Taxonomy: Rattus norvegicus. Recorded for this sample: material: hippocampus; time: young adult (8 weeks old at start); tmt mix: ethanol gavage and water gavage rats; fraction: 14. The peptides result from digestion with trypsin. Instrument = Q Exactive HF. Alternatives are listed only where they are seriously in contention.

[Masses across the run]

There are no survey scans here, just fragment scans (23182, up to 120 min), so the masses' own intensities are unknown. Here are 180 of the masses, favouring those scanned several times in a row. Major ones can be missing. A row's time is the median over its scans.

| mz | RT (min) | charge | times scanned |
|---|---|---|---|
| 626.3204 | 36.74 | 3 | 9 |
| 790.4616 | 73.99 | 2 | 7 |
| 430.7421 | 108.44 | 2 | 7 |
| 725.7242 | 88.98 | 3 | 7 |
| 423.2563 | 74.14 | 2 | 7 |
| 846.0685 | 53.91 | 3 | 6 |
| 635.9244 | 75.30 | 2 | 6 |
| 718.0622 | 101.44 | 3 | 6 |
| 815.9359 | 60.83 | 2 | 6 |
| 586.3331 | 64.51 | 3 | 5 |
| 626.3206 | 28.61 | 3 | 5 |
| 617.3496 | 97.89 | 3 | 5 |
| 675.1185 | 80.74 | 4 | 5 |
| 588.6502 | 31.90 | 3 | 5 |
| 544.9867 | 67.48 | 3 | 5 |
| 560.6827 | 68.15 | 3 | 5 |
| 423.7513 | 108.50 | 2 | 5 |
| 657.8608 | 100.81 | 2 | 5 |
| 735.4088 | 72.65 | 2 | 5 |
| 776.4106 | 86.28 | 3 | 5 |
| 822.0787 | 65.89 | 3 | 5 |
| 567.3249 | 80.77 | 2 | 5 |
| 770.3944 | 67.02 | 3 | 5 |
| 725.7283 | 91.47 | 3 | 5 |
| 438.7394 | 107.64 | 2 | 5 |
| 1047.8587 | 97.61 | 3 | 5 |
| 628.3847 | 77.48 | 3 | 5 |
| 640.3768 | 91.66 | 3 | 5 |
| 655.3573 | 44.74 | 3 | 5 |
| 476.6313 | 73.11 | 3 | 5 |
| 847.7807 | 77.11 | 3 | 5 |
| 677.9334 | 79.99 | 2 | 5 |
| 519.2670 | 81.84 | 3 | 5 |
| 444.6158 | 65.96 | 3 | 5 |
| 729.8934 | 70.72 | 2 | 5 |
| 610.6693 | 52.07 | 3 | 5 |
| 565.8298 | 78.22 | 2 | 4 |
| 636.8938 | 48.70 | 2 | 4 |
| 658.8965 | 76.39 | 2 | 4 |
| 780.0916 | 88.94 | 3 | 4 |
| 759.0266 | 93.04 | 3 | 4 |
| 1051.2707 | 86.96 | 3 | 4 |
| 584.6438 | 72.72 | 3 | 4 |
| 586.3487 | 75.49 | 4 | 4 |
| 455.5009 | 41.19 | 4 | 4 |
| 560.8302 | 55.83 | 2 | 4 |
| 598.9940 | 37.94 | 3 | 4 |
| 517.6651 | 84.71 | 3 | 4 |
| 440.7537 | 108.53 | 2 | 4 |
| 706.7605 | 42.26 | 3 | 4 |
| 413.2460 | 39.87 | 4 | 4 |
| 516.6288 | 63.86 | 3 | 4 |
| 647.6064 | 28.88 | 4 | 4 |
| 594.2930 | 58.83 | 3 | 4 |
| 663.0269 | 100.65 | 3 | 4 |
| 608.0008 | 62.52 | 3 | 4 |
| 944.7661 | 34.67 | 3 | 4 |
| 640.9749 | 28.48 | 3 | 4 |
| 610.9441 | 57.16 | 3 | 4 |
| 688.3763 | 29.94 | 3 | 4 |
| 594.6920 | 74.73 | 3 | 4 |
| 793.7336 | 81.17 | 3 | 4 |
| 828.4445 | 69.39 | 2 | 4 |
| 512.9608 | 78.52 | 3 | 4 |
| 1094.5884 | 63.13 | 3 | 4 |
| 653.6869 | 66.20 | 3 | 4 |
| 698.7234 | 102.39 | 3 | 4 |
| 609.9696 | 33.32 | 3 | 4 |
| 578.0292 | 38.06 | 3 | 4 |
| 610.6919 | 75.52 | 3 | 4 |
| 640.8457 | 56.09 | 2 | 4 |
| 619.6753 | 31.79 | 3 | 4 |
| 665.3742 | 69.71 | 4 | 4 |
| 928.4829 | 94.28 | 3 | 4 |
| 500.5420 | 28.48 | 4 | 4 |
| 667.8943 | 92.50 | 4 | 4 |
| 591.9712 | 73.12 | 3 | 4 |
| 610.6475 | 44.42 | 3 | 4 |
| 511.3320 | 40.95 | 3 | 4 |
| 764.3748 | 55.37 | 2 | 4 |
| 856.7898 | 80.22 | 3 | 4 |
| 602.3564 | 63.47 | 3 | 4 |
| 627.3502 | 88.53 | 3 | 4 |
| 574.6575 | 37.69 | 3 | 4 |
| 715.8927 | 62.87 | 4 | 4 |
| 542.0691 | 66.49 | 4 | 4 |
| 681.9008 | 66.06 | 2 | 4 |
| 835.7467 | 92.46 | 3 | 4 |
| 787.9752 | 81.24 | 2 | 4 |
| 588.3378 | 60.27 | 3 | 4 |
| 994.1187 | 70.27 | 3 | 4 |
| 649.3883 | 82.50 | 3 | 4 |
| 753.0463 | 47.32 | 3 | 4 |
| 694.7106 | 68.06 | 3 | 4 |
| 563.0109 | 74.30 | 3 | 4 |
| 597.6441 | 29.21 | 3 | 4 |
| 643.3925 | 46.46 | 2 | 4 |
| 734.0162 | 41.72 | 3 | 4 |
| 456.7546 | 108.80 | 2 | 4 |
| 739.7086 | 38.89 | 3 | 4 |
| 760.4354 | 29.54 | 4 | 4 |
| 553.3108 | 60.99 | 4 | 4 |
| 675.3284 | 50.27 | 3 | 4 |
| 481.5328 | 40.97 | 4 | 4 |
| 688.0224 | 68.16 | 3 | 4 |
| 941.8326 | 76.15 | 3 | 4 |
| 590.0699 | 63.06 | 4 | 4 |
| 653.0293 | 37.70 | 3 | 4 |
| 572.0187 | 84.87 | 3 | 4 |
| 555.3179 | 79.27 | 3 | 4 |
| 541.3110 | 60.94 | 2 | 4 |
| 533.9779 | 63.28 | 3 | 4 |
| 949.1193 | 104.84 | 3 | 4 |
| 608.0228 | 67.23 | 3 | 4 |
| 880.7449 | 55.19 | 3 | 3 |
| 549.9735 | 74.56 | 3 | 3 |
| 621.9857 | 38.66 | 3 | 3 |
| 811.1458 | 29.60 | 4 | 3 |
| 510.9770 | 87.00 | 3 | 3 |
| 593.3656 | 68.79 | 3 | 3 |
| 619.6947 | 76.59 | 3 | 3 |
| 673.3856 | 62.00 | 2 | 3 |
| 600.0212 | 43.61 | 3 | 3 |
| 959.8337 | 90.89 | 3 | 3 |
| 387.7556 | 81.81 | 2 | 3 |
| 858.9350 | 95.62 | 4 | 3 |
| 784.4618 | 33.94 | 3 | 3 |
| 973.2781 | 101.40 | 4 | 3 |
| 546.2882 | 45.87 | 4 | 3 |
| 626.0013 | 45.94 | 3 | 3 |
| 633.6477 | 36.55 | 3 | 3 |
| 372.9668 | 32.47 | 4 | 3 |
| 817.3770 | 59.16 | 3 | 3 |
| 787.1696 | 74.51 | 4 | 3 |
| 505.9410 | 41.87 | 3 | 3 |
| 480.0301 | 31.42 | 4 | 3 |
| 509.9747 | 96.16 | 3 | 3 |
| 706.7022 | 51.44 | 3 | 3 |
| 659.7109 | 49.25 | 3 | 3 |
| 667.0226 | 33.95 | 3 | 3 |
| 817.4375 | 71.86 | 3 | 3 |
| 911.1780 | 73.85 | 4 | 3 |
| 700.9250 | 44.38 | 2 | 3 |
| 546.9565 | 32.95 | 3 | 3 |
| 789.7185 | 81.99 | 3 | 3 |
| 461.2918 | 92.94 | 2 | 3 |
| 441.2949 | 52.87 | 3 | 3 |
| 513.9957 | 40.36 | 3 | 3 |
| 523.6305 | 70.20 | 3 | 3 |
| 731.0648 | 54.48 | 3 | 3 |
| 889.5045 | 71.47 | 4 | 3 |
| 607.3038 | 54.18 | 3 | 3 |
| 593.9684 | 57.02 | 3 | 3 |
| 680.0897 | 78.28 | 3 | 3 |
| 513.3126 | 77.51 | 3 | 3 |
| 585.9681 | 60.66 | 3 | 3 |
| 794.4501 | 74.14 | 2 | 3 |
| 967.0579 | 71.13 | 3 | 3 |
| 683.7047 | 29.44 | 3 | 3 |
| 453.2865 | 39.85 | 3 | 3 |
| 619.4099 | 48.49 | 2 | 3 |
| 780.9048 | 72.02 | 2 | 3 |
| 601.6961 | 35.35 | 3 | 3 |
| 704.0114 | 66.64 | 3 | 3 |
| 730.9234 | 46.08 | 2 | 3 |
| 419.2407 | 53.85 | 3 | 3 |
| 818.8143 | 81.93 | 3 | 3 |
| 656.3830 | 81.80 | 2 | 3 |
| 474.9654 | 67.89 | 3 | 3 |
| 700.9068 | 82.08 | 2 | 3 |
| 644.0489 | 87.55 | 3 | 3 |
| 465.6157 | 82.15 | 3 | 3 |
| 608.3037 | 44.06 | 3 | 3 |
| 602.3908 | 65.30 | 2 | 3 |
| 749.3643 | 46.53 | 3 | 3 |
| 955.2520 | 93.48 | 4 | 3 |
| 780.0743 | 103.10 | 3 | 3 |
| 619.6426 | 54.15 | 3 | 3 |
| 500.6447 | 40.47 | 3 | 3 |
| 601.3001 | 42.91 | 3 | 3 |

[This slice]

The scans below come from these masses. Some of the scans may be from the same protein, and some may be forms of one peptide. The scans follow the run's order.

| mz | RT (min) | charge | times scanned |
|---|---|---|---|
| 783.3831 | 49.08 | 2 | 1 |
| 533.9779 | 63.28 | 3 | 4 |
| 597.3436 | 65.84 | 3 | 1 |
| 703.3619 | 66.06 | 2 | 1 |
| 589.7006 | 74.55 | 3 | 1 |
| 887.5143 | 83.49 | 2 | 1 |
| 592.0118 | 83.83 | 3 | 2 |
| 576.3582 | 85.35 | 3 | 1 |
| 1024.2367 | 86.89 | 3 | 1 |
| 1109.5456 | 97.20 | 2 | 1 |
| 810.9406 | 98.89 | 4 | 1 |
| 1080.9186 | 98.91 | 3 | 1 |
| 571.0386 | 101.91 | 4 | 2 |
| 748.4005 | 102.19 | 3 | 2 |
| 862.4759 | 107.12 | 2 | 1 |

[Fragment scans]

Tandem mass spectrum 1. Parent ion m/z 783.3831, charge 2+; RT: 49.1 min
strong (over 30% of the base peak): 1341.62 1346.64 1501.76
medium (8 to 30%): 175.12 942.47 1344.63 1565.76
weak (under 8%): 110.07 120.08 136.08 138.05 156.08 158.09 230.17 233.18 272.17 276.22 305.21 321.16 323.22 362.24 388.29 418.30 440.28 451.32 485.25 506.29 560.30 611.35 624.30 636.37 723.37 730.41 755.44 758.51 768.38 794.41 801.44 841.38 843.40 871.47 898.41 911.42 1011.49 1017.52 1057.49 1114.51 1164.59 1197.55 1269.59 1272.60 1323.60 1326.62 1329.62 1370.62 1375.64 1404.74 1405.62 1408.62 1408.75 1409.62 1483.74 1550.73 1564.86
Fragment assignments: 175.12 -> y1 | 485.25 -> y3 | 843.40 -> y7 | 942.47 -> y8 | 1057.49 -> y9 | 362.24 -> b1 | 624.30 -> b3 | 723.37 -> b4 | 794.41 -> b5 | 158.09 -> y1-NH3 | 321.16 -> y2-NH3 | 560.30 -> b3-CH4SO | 801.44 -> b6-CH4SO | 1017.52 -> b8-CH4SO | 1164.59 -> b9-CH4SO | 1565.76 -> precursor | 120.08 -> immonium F | 136.08 -> immonium Y | 305.21 -> tag ion
Proposed peptide: (+304.21)-GM(+15.99)DVAASEFYR (probable, 90%)
Protein: Gamma-enolase (Eno2, P07323) (or a close relative)

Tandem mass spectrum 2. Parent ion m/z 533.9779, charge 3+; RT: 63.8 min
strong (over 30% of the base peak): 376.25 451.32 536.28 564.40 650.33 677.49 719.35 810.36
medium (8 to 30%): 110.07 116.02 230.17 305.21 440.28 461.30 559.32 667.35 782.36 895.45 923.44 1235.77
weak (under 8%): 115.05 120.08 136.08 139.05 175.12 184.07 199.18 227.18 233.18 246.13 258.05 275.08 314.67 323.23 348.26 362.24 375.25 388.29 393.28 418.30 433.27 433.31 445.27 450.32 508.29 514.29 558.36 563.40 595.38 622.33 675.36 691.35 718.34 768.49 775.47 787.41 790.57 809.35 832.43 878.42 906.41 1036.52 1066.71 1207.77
Fragment assignments: 451.32 -> y1 | 564.40 -> y2 | 677.49 -> y3 | 790.57 -> y4 | 376.25 -> b1 | 536.28 -> b2 | 650.33 -> b3 | 810.36 -> b4 | 923.44 -> b5 | 1036.52 -> b6 | 433.31 -> y1-H2O | 906.41 -> b5-NH3 | 348.26 -> a1 | 508.29 -> a2 | 622.33 -> a3 | 782.36 -> a4 | 895.45 -> a5 | 199.18 -> internal LL-CO | 227.18 -> internal LL | 275.08 -> internal C(+57.02)N | 305.21 -> tag ion
Proposed peptide: (+304.21)-AC(+57.02)NC(+57.02)LLLK(+304.21) (confident, 99%)
Protein: Gamma-enolase (Eno2, P07323) (or a close relative)

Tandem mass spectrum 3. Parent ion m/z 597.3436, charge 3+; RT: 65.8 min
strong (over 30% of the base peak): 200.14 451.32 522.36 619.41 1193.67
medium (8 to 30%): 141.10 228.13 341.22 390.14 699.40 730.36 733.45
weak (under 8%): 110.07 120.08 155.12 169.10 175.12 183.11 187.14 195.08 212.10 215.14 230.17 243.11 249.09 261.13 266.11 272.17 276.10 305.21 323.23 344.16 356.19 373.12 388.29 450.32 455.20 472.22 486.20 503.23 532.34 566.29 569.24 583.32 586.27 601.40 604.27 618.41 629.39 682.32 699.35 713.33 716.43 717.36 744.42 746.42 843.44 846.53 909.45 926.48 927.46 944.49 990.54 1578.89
Fragment assignments: 451.32 -> y1 | 522.36 -> y2 | 619.41 -> y3 | 733.45 -> y4 | 846.53 -> y5 | 228.13 -> b2 | 341.22 -> b3 | 583.32 -> b5 | 730.36 -> b6 | 843.44 -> b7 | 944.49 -> b8 | 601.40 -> y3-H2O | 716.43 -> y4-NH3 | 566.29 -> b5-NH3 | 713.33 -> b6-NH3 | 926.48 -> b8-H2O | 927.46 -> b8-NH3 | 200.14 -> a2 | 141.10 -> internal PA-CO | 169.10 -> internal PA | 187.14 -> internal LT-CO | 212.10 -> internal NP | 215.14 -> internal LT | 243.11 -> internal NQ | 261.13 -> internal M(+15.99)L | 276.10 -> internal QM(+15.99) | 356.19 -> internal INQ | 390.14 -> internal NQM(+15.99) | 503.23 -> internal INQM(+15.99) | 305.21 -> tag ion
Proposed peptide: NLINQM(+15.99)LTINPAK(+304.21) (confident, 99%)
Protein: Calcium/calmodulin-dependent protein kinase type II subunit beta (Camk2b, P08413) (or a close relative)

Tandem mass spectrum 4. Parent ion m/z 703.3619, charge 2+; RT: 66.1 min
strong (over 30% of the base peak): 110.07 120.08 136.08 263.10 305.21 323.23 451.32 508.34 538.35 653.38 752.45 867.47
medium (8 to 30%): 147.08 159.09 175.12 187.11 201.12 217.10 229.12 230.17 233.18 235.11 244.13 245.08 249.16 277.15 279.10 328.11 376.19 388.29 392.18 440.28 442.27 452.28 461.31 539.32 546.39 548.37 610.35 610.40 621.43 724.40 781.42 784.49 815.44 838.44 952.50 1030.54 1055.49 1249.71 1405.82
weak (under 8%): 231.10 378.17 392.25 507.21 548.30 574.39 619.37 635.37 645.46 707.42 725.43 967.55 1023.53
Fragment assignments: 451.32 -> y1 | 538.35 -> y2 | 653.38 -> y3 | 752.45 -> y4 | 867.47 -> y5 | 1030.54 -> y6 | 263.10 -> b2 | 376.19 -> b3 | 635.37 -> y3-H2O | 235.11 -> a2 | 201.12 -> internal DL-CO | 229.12 -> internal DL | 249.16 -> internal LY-CO | 277.15 -> internal LY | 279.10 -> internal YD | 378.17 -> internal YDV | 392.18 -> internal DLY | 507.21 -> internal DLYD | 120.08 -> immonium F | 136.08 -> immonium Y | 305.21 -> tag ion
Proposed peptide: FDLYDVDSK(+304.21) (confident, 99%)
Protein: Copine-5 (Cpne5, A0A8I6A0U5)

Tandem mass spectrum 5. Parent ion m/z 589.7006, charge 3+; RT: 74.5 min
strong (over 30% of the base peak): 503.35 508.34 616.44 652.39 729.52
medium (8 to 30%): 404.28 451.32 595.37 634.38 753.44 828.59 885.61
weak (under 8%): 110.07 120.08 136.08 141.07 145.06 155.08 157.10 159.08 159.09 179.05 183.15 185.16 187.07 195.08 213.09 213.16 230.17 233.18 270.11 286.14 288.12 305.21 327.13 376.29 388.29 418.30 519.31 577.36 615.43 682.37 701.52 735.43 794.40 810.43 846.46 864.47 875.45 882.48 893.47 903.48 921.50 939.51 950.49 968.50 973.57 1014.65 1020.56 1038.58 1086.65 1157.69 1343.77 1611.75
Fragment assignments: 451.32 -> y1 | 508.34 -> y2 | 595.37 -> y3 | 652.39 -> y4 | 753.44 -> y5 | 882.48 -> y6 | 939.51 -> y7 | 1038.58 -> y8 | 404.28 -> b1 | 503.35 -> b2 | 616.44 -> b3 | 729.52 -> b4 | 828.59 -> b5 | 885.61 -> b6 | 1014.65 -> b7 | 577.36 -> y3-H2O | 634.38 -> y4-H2O | 735.43 -> y5-H2O | 864.47 -> y6-H2O | 921.50 -> y7-H2O | 1020.56 -> y8-H2O | 376.29 -> a1 | 701.52 -> a4 | 141.07 -> internal TG-H2O | 145.06 -> internal GS | 157.10 -> internal VG | 159.08 -> internal TG | 185.16 -> internal VL-CO | 187.07 -> internal GE | 213.16 -> internal VL | 270.11 -> internal GET-H2O | 286.14 -> internal VGE | 288.12 -> internal GET | 305.21 -> tag ion
Proposed peptide: (+304.21)-VVLIVGETGSGK(+304.21) (confident, 99%)
Protein: 3'-5' RNA helicase YTHDC2 (Ythdc2, A0A8I5ZKH1)

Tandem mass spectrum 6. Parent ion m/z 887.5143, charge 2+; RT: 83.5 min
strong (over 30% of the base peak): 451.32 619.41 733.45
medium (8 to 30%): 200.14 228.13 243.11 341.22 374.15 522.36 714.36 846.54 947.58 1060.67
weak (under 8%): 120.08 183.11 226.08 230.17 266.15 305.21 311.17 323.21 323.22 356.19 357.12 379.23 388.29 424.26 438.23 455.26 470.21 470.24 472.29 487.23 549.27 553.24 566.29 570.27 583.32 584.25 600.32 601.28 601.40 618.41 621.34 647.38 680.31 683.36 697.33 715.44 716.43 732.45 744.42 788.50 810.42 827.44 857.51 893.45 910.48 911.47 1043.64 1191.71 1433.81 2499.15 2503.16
Against scan 3, the neutral mass is about 15.99 Da lighter. Shared peaks include scan 3's b2, b3, b5, y1, y2, y3, y4 and y5. Moved by the same mass: scan 3's b6 to 714.36, b7 to 827.44.
Fragment assignments: 451.32 -> y1 | 522.36 -> y2 | 619.41 -> y3 | 733.45 -> y4 | 846.54 -> y5 | 947.58 -> y6 | 1060.67 -> y7 | 1191.71 -> y8 | 1433.81 -> y10 | 228.13 -> b2 | 341.22 -> b3 | 455.26 -> b4 | 583.32 -> b5 | 714.36 -> b6 | 827.44 -> b7 | 601.40 -> y3-H2O | 715.44 -> y4-H2O | 716.43 -> y4-NH3 | 1043.64 -> y7-NH3 | 323.21 -> b3-H2O | 438.23 -> b4-NH3 | 566.29 -> b5-NH3 | 697.33 -> b6-NH3 | 810.42 -> b7-NH3 | 910.48 -> b8-H2O | 911.47 -> b8-NH3 | 200.14 -> a2 | 243.11 -> internal NQ | 356.19 -> internal INQ | 374.15 -> internal NQM | 487.23 -> internal INQM | 305.21 -> tag ion
Proposed peptide: NLINQMLTINPAK(+304.21) (confident, 99%)
Protein: Calcium/calmodulin-dependent protein kinase type II subunit beta (Camk2b, P08413) (or a close relative)

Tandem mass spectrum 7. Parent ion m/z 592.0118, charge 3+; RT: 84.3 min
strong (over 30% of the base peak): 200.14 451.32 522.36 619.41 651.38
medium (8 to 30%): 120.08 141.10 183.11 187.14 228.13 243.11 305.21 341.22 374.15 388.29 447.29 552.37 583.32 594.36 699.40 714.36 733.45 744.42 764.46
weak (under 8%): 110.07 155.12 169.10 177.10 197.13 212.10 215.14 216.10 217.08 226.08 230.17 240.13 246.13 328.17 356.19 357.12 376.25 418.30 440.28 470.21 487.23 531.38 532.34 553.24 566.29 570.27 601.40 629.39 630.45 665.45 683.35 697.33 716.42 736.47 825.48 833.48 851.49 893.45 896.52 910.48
The same neutral mass as scan 6, in a different charge state. Recurring here: scan 6's b2, b3, b5, b6, y1, y2, y3 and y4.
Fragment assignments: 451.32 -> y1 | 522.36 -> y2 | 619.41 -> y3 | 733.45 -> y4 | 228.13 -> b2 | 341.22 -> b3 | 583.32 -> b5 | 714.36 -> b6 | 601.40 -> y3-H2O | 716.42 -> y4-NH3 | 651.38 -> y9-H2O(2+) | 566.29 -> b5-NH3 | 697.33 -> b6-NH3 | 910.48 -> b8-H2O | 200.14 -> a2 | 141.10 -> internal PA-CO | 169.10 -> internal PA | 187.14 -> internal LT-CO | 197.13 -> internal LT-H2O | 212.10 -> internal NP | 215.14 -> internal LT | 243.11 -> internal NQ | 356.19 -> internal INQ | 374.15 -> internal NQM | 487.23 -> internal INQM | 305.21 -> tag ion
Proposed peptide: NLINQMLTINPAK(+304.21) (confident, 99%)
Protein: Calcium/calmodulin-dependent protein kinase type II subunit beta (Camk2b, P08413) (or a close relative)

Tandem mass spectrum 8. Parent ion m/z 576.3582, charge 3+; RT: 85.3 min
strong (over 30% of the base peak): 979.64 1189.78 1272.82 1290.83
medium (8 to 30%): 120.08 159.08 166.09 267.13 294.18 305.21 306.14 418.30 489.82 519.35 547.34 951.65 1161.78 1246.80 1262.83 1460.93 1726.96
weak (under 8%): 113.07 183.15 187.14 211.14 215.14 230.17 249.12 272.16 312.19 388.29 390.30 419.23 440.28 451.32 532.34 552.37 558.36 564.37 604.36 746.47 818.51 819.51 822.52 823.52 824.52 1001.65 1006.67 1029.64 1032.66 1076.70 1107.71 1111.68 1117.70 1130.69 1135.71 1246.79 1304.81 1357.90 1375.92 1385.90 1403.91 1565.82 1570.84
Fragment assignments: 166.09 -> y1 | 267.13 -> y2 | 418.30 -> b1 | 547.34 -> b2 | 979.64 -> b3 | 1076.70 -> b4 | 1189.78 -> b5 | 1290.83 -> b6 | 1403.91 -> b7 | 1460.93 -> b8 | 249.12 -> y2-H2O | 306.14 -> y3-H2O | 419.23 -> y4-H2O | 1272.82 -> b6-H2O | 1385.90 -> b7-H2O | 390.30 -> a1 | 519.35 -> a2 | 951.65 -> a3 | 1161.78 -> a5 | 1262.83 -> a6 | 1375.92 -> a7 | 159.08 -> internal GT | 183.15 -> internal PL-CO | 187.14 -> internal LT-CO | 211.14 -> internal PL | 215.14 -> internal LT | 272.16 -> internal TIG | 294.18 -> internal PLT-H2O | 312.19 -> internal PLT | 120.08 -> immonium F | 305.21 -> tag ion
Proposed peptide: (+304.21)-LEK(+304.21)PLTIGTF (confident, 99%)
Protein: Copine-5 (Cpne5, A0A8I6A0U5)

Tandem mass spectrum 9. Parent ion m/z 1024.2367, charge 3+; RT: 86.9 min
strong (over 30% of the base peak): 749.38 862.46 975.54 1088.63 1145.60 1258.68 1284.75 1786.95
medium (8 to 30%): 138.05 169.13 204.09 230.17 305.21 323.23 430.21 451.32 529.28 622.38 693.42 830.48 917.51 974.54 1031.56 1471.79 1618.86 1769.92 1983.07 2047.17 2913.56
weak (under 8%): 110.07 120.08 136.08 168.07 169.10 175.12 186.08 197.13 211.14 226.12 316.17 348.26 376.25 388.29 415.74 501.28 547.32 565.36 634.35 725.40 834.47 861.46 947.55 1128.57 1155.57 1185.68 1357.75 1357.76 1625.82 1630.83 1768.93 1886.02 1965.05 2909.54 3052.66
Fragment assignments: 451.32 -> y1 | 565.36 -> y2 | 622.38 -> y3 | 693.42 -> y4 | 830.48 -> y5 | 415.74 -> y5(2+) | 917.51 -> y6 | 974.54 -> y7 | 1031.56 -> y8 | 1145.60 -> y9 | 1258.68 -> y10 | 1357.76 -> y11 | 1471.79 -> y12 | 1618.86 -> y13 | 1786.95 -> y15 | 1886.02 -> y16 | 1983.07 -> y17 | 376.25 -> b1 | 547.32 -> b3 | 634.35 -> b4 | 749.38 -> b5 | 862.46 -> b6 | 975.54 -> b7 | 1088.63 -> b8 | 1185.68 -> b9 | 1284.75 -> b10 | 1128.57 -> y9-NH3 | 1768.93 -> y15-H2O | 1769.92 -> y15-NH3 | 1965.05 -> y17-H2O | 348.26 -> a1 | 834.47 -> a6 | 947.55 -> a7 | 169.10 -> internal PA | 169.13 -> internal PV-CO | 197.13 -> internal PV | 211.14 -> internal LP | 316.17 -> internal PAF | 430.21 -> internal PAFN | 529.28 -> internal PAFNV | 110.07 -> immonium H | 120.08 -> immonium F | 305.21 -> tag ion
Proposed peptide: (+304.21)-AGNSDLILPVPAFNVINGGSHAGNK(+304.21) (confident, 99%)
Protein: Gamma-enolase (Eno2, P07323)

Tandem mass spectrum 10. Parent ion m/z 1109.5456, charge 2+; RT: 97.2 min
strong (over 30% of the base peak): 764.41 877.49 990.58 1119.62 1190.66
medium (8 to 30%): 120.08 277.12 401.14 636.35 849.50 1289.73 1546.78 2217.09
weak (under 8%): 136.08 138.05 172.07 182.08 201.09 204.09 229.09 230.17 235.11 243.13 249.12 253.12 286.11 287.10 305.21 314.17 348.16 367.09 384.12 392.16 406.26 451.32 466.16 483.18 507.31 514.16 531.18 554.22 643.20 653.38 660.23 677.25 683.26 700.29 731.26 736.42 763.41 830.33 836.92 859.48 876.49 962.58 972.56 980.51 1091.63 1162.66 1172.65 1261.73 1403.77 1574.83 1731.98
Fragment assignments: 182.08 -> y1 | 253.12 -> y2 | 406.26 -> b1 | 507.31 -> b2 | 636.35 -> b3 | 764.41 -> b4 | 877.49 -> b5 | 990.58 -> b6 | 1119.62 -> b7 | 1190.66 -> b8 | 1289.73 -> b9 | 1403.77 -> b10 | 1574.83 -> b12 | 235.11 -> y2-H2O | 683.26 -> y6-H2O | 859.48 -> b5-H2O | 972.56 -> b6-H2O | 1172.65 -> b8-H2O | 736.42 -> a4 | 849.50 -> a5 | 962.58 -> a6 | 1091.63 -> a7 | 1162.66 -> a8 | 1261.73 -> a9 | 172.07 -> internal NG | 201.09 -> internal EA | 229.09 -> internal NN | 243.13 -> internal IE | 249.12 -> internal FE-CO | 277.12 -> internal FE | 286.11 -> internal NNG | 287.10 -> internal NGD | 314.17 -> internal IEA | 348.16 -> internal FEA | 401.14 -> internal NNGD | 120.08 -> immonium F | 136.08 -> immonium Y | 305.21 -> tag ion
Proposed peptide: (+304.21)-TTEQLIEAVNNGDFEAY (confident, 99%)
Protein: Calcium/calmodulin-dependent protein kinase type II subunit beta (Camk2b, P08413)

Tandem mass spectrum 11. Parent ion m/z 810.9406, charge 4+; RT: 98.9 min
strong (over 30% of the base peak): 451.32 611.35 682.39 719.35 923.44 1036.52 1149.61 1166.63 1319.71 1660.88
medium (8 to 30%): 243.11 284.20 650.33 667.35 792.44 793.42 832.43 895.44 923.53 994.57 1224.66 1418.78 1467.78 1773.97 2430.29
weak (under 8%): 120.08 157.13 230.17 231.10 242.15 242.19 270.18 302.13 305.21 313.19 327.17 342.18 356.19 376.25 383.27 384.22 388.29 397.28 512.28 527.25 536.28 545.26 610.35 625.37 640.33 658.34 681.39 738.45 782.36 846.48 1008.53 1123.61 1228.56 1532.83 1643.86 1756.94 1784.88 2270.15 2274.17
Relative to scan 2, this peptide measures about 1640.82 Da heavier. Recurring here: that scan's b1, b2, b3, b5, b6 and y1.
Fragment assignments: 451.32 -> y1 | 611.35 -> y2 | 682.39 -> y3 | 923.53 -> y5 | 994.57 -> y6 | 1123.61 -> y7 | 1224.66 -> y8 | 1467.78 -> y11 | 376.25 -> b1 | 536.28 -> b2 | 650.33 -> b3 | 923.44 -> b5 | 1036.52 -> b6 | 1149.61 -> b7 | 1319.71 -> b8 | 1418.78 -> b9 | 1532.83 -> b10 | 1660.88 -> b11 | 1773.97 -> b12 | 792.44 -> y4-H2O | 793.42 -> y4-NH3 | 1643.86 -> b11-NH3 | 1756.94 -> b12-NH3 | 895.44 -> a5 | 1008.53 -> a6 | 231.10 -> internal TE | 242.15 -> internal QI | 242.19 -> internal K(+42.01)V-CO | 243.11 -> internal NQ | 270.18 -> internal K(+42.01)V | 284.20 -> internal LK(+42.01) | 302.13 -> internal TEA | 313.19 -> internal AIQ | 342.18 -> internal VNQ | 356.19 -> internal NQI | 383.27 -> internal LK(+42.01)V | 384.22 -> internal K(+42.01)VN | 397.28 -> internal LLK(+42.01) | 512.28 -> internal K(+42.01)VNQ | 305.21 -> tag ion
Proposed peptide: (+304.21)-AC(+57.02)NC(+57.02)LLLK(+42.01)VNQIGSVTEAIQAC(+57.02)K(+304.21) (probable, 90%)
Protein: Gamma-enolase (Eno2, P07323)

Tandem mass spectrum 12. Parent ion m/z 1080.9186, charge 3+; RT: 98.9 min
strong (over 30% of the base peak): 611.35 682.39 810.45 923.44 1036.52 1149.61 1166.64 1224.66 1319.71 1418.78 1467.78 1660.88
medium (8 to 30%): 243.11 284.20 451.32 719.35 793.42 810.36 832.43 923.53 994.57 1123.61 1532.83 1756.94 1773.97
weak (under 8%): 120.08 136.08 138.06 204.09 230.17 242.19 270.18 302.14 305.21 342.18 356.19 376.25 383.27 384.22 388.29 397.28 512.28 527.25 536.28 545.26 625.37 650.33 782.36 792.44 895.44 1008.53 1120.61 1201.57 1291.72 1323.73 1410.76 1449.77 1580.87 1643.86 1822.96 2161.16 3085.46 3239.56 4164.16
The same neutral mass as scan 11, at another charge and at about the same time. The peaks in common include scan 11's y1, y2, y3, y5, y6, y7, y8 and y11.
Fragment assignments: 451.32 -> y1 | 611.35 -> y2 | 682.39 -> y3 | 810.45 -> y4 | 923.53 -> y5 | 994.57 -> y6 | 1123.61 -> y7 | 1224.66 -> y8 | 1323.73 -> y9 | 1410.76 -> y10 | 1467.78 -> y11 | 1580.87 -> y12 | 1822.96 -> y14 | 376.25 -> b1 | 536.28 -> b2 | 650.33 -> b3 | 810.36 -> b4 | 923.44 -> b5 | 1036.52 -> b6 | 1149.61 -> b7 | 1319.71 -> b8 | 1418.78 -> b9 | 1532.83 -> b10 | 1660.88 -> b11 | 1773.97 -> b12 | 792.44 -> y4-H2O | 793.42 -> y4-NH3 | 1449.77 -> y11-H2O | 1643.86 -> b11-NH3 | 1756.94 -> b12-NH3 | 782.36 -> a4 | 895.44 -> a5 | 1008.53 -> a6 | 1291.72 -> a8 | 242.19 -> internal K(+42.01)V-CO | 243.11 -> internal NQ | 270.18 -> internal K(+42.01)V | 284.20 -> internal LK(+42.01) | 302.14 -> internal TEA | 342.18 -> internal VNQ | 356.19 -> internal NQI | 383.27 -> internal LK(+42.01)V | 384.22 -> internal K(+42.01)VN | 397.28 -> internal LLK(+42.01) | 512.28 -> internal K(+42.01)VNQ | 305.21 -> tag ion
Proposed peptide: (+304.21)-AC(+57.02)NC(+57.02)LLLK(+42.01)VNQIGSVTEAIQAC(+57.02)K(+304.21) (probable, 90%)
Protein: Gamma-enolase (Eno2, P07323)

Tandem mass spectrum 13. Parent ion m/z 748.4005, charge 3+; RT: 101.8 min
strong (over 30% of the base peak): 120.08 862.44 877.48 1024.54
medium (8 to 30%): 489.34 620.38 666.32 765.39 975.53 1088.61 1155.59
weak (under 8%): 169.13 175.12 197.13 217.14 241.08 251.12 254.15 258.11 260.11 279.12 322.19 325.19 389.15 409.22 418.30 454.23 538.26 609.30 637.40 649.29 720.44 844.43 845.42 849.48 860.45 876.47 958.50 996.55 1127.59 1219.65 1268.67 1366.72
Fragment assignments: 175.12 -> y1 | 322.19 -> y2 | 409.22 -> y3 | 538.26 -> y4 | 609.30 -> y5 | 666.32 -> y6 | 765.39 -> y7 | 862.44 -> y8 | 975.53 -> y9 | 1088.61 -> y10 | 1219.65 -> y11 | 1366.72 -> y12 | 418.30 -> b1 | 489.34 -> b2 | 620.38 -> b3 | 877.48 -> b5 | 1024.54 -> b6 | 1155.59 -> b7 | 1268.67 -> b8 | 649.29 -> y6-NH3 | 844.43 -> y8-H2O | 845.42 -> y8-NH3 | 958.50 -> y9-NH3 | 860.45 -> b5-NH3 | 849.48 -> a5 | 996.55 -> a6 | 1127.59 -> a7 | 169.13 -> internal PV-CO | 197.13 -> internal PV | 251.12 -> internal FM-CO | 254.15 -> internal PVG | 258.11 -> internal QE | 260.11 -> internal MQ | 279.12 -> internal FM | 325.19 -> internal PVGA | 389.15 -> internal MQE | 454.23 -> internal PVGAE | 120.08 -> immonium F
Proposed peptide: (+304.21)-LAMQEFMILPVGAESFR (confident, 99%)
Protein: Gamma-enolase (Eno2, P07323)

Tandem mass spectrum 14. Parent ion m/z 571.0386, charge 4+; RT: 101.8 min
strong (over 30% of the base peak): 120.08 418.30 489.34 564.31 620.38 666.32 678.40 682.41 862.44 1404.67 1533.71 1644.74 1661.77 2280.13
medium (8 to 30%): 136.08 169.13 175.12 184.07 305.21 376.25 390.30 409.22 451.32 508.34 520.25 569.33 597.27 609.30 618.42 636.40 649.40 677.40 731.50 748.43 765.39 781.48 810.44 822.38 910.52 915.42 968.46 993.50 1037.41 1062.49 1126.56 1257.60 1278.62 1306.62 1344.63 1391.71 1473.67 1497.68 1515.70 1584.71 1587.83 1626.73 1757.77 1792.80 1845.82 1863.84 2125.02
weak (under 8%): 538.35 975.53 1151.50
Against scan 13, the neutral mass is about 37.95 Da heavier. The peaks in common include scan 13's b3, y1, y3, y5, y6, y7, y8 and y9. Moved by the same mass: scan 13's b5 to 915.42, b6 to 1062.49, b8 to 1306.62.
Fragment assignments: 175.12 -> y1 | 409.22 -> y3 | 609.30 -> y5 | 666.32 -> y6 | 765.39 -> y7 | 862.44 -> y8 | 975.53 -> y9 | 1533.71 -> y13 | 1661.77 -> y14 | 1792.80 -> y15 | 1863.84 -> y16 | 418.30 -> b1 | 489.34 -> b2 | 620.38 -> b3 | 748.43 -> b4 | 915.42 -> b5 | 1062.49 -> b6 | 1306.62 -> b8 | 520.25 -> y4-H2O | 1515.70 -> y13-H2O | 1644.74 -> y14-NH3 | 822.38 -> y14-H2O(2+) | 1845.82 -> y16-H2O | 390.30 -> a1 | 1278.62 -> a8 | 120.08 -> immonium F | 305.21 -> tag ion
Proposed peptide: (+304.21)-LAMQEFMILPVGAESFR plus a calcium ion in place of two protons (+37.947 Da), site not determined (probable, 90%)
Protein: Gamma-enolase (Eno2, P07323)

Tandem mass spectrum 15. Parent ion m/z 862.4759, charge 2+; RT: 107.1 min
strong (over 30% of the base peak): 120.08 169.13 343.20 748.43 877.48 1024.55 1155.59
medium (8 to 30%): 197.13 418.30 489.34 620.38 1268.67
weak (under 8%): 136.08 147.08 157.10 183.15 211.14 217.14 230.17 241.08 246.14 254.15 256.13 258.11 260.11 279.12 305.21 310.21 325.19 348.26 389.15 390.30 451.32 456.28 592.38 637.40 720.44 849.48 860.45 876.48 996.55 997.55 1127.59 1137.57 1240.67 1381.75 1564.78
Against scan 13, the neutral mass is about 519.24 Da lighter. The peaks in common include scan 13's b1, b2, b3, b5, b6, b7 and b8. Shifted by that mass: scan 13's y6 to 147.08 (y2 here), y7 to 246.14 (y3 here), y8 to 343.20 (y4 here), y9 to 456.28 (y5 here).
Fragment assignments: 147.08 -> y2 | 246.14 -> y3 | 343.20 -> y4 | 456.28 -> y5 | 418.30 -> b1 | 489.34 -> b2 | 620.38 -> b3 | 748.43 -> b4 | 877.48 -> b5 | 1024.55 -> b6 | 1155.59 -> b7 | 1268.67 -> b8 | 1381.75 -> b9 | 325.19 -> y4-H2O | 860.45 -> b5-NH3 | 1137.57 -> b7-H2O | 390.30 -> a1 | 592.38 -> a3 | 720.44 -> a4 | 849.48 -> a5 | 996.55 -> a6 | 1127.59 -> a7 | 1240.67 -> a8 | 157.10 -> internal VG | 169.13 -> internal PV-CO | 183.15 -> internal LP-CO | 197.13 -> internal PV | 211.14 -> internal LP | 254.15 -> internal PVG | 258.11 -> internal QE | 260.11 -> internal MQ | 279.12 -> internal FM | 310.21 -> internal LPV | 389.15 -> internal MQE | 120.08 -> immonium F | 305.21 -> tag ion | 997.55 -> a6 iso1
Proposed peptide: (+304.21)-LAMQEFMILPVGA (confident, 99%)
Protein: Gamma-enolase (Eno2, P07323) (or a close relative)

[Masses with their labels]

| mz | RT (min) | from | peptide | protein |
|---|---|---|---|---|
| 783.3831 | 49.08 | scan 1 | (+304.21)-GM(+15.99)DVAASEFYR | Eno2 (or a close relative) |
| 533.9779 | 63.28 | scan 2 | (+304.21)-AC(+57.02)NC(+57.02)LLLK(+304.21) | Eno2 (or a close relative) |
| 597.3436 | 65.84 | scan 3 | NLINQM(+15.99)LTINPAK(+304.21) | Camk2b (or a close relative) |
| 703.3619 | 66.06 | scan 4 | FDLYDVDSK(+304.21) | Cpne5 |
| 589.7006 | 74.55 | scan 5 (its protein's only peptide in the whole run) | (+304.21)-VVLIVGETGSGK(+304.21) | Ythdc2 (rests on one peptide) |
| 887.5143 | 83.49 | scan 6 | NLINQMLTINPAK(+304.21) | Camk2b (or a close relative) |
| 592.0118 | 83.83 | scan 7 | NLINQMLTINPAK(+304.21) | Camk2b (or a close relative) |
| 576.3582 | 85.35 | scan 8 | (+304.21)-LEK(+304.21)PLTIGTF | Cpne5 |
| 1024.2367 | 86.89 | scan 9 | (+304.21)-AGNSDLILPVPAFNVINGGSHAGNK(+304.21) | Eno2 |
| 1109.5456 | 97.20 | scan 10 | (+304.21)-TTEQLIEAVNNGDFEAY | Camk2b |
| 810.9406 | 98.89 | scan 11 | (+304.21)-AC(+57.02)NC(+57.02)LLLK(+42.01)VNQIGSVTEAIQAC(+57.02)K(+304.21) | Eno2 |
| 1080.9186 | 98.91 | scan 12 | (+304.21)-AC(+57.02)NC(+57.02)LLLK(+42.01)VNQIGSVTEAIQAC(+57.02)K(+304.21) | Eno2 |
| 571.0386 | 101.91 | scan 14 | (+304.21)-LAMQEFMILPVGAESFR with a calcium ion in place of two protons (+37.947 Da); the site is not settled | Eno2 |
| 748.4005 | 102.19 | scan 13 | (+304.21)-LAMQEFMILPVGAESFR | Eno2 |
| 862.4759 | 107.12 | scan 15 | (+304.21)-LAMQEFMILPVGA | Eno2 (or a close relative) |

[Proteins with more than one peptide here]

- Scans 1, 2, 9, 11, 12, 13, 14 and 15: 6 peptides of Gamma-enolase (Eno2, P07323). These scans cover residues 138-179, 243-253 and 336-358 of its 434 residues. 3 of the peptides could also come from a close relative.
- Scans 3, 6, 7 and 10: 2 peptides of Calcium/calmodulin-dependent protein kinase type II subunit beta (Camk2b, P08413). These scans cover residues 247-259 and 417-433 of its 542 residues. 1 of the peptides could also come from a close relative.
- Scans 4 and 8: 2 peptides of Copine-5 (Cpne5, A0A8I6A0U5). These scans cover residues 94-102 and 130-139 of its 610 residues.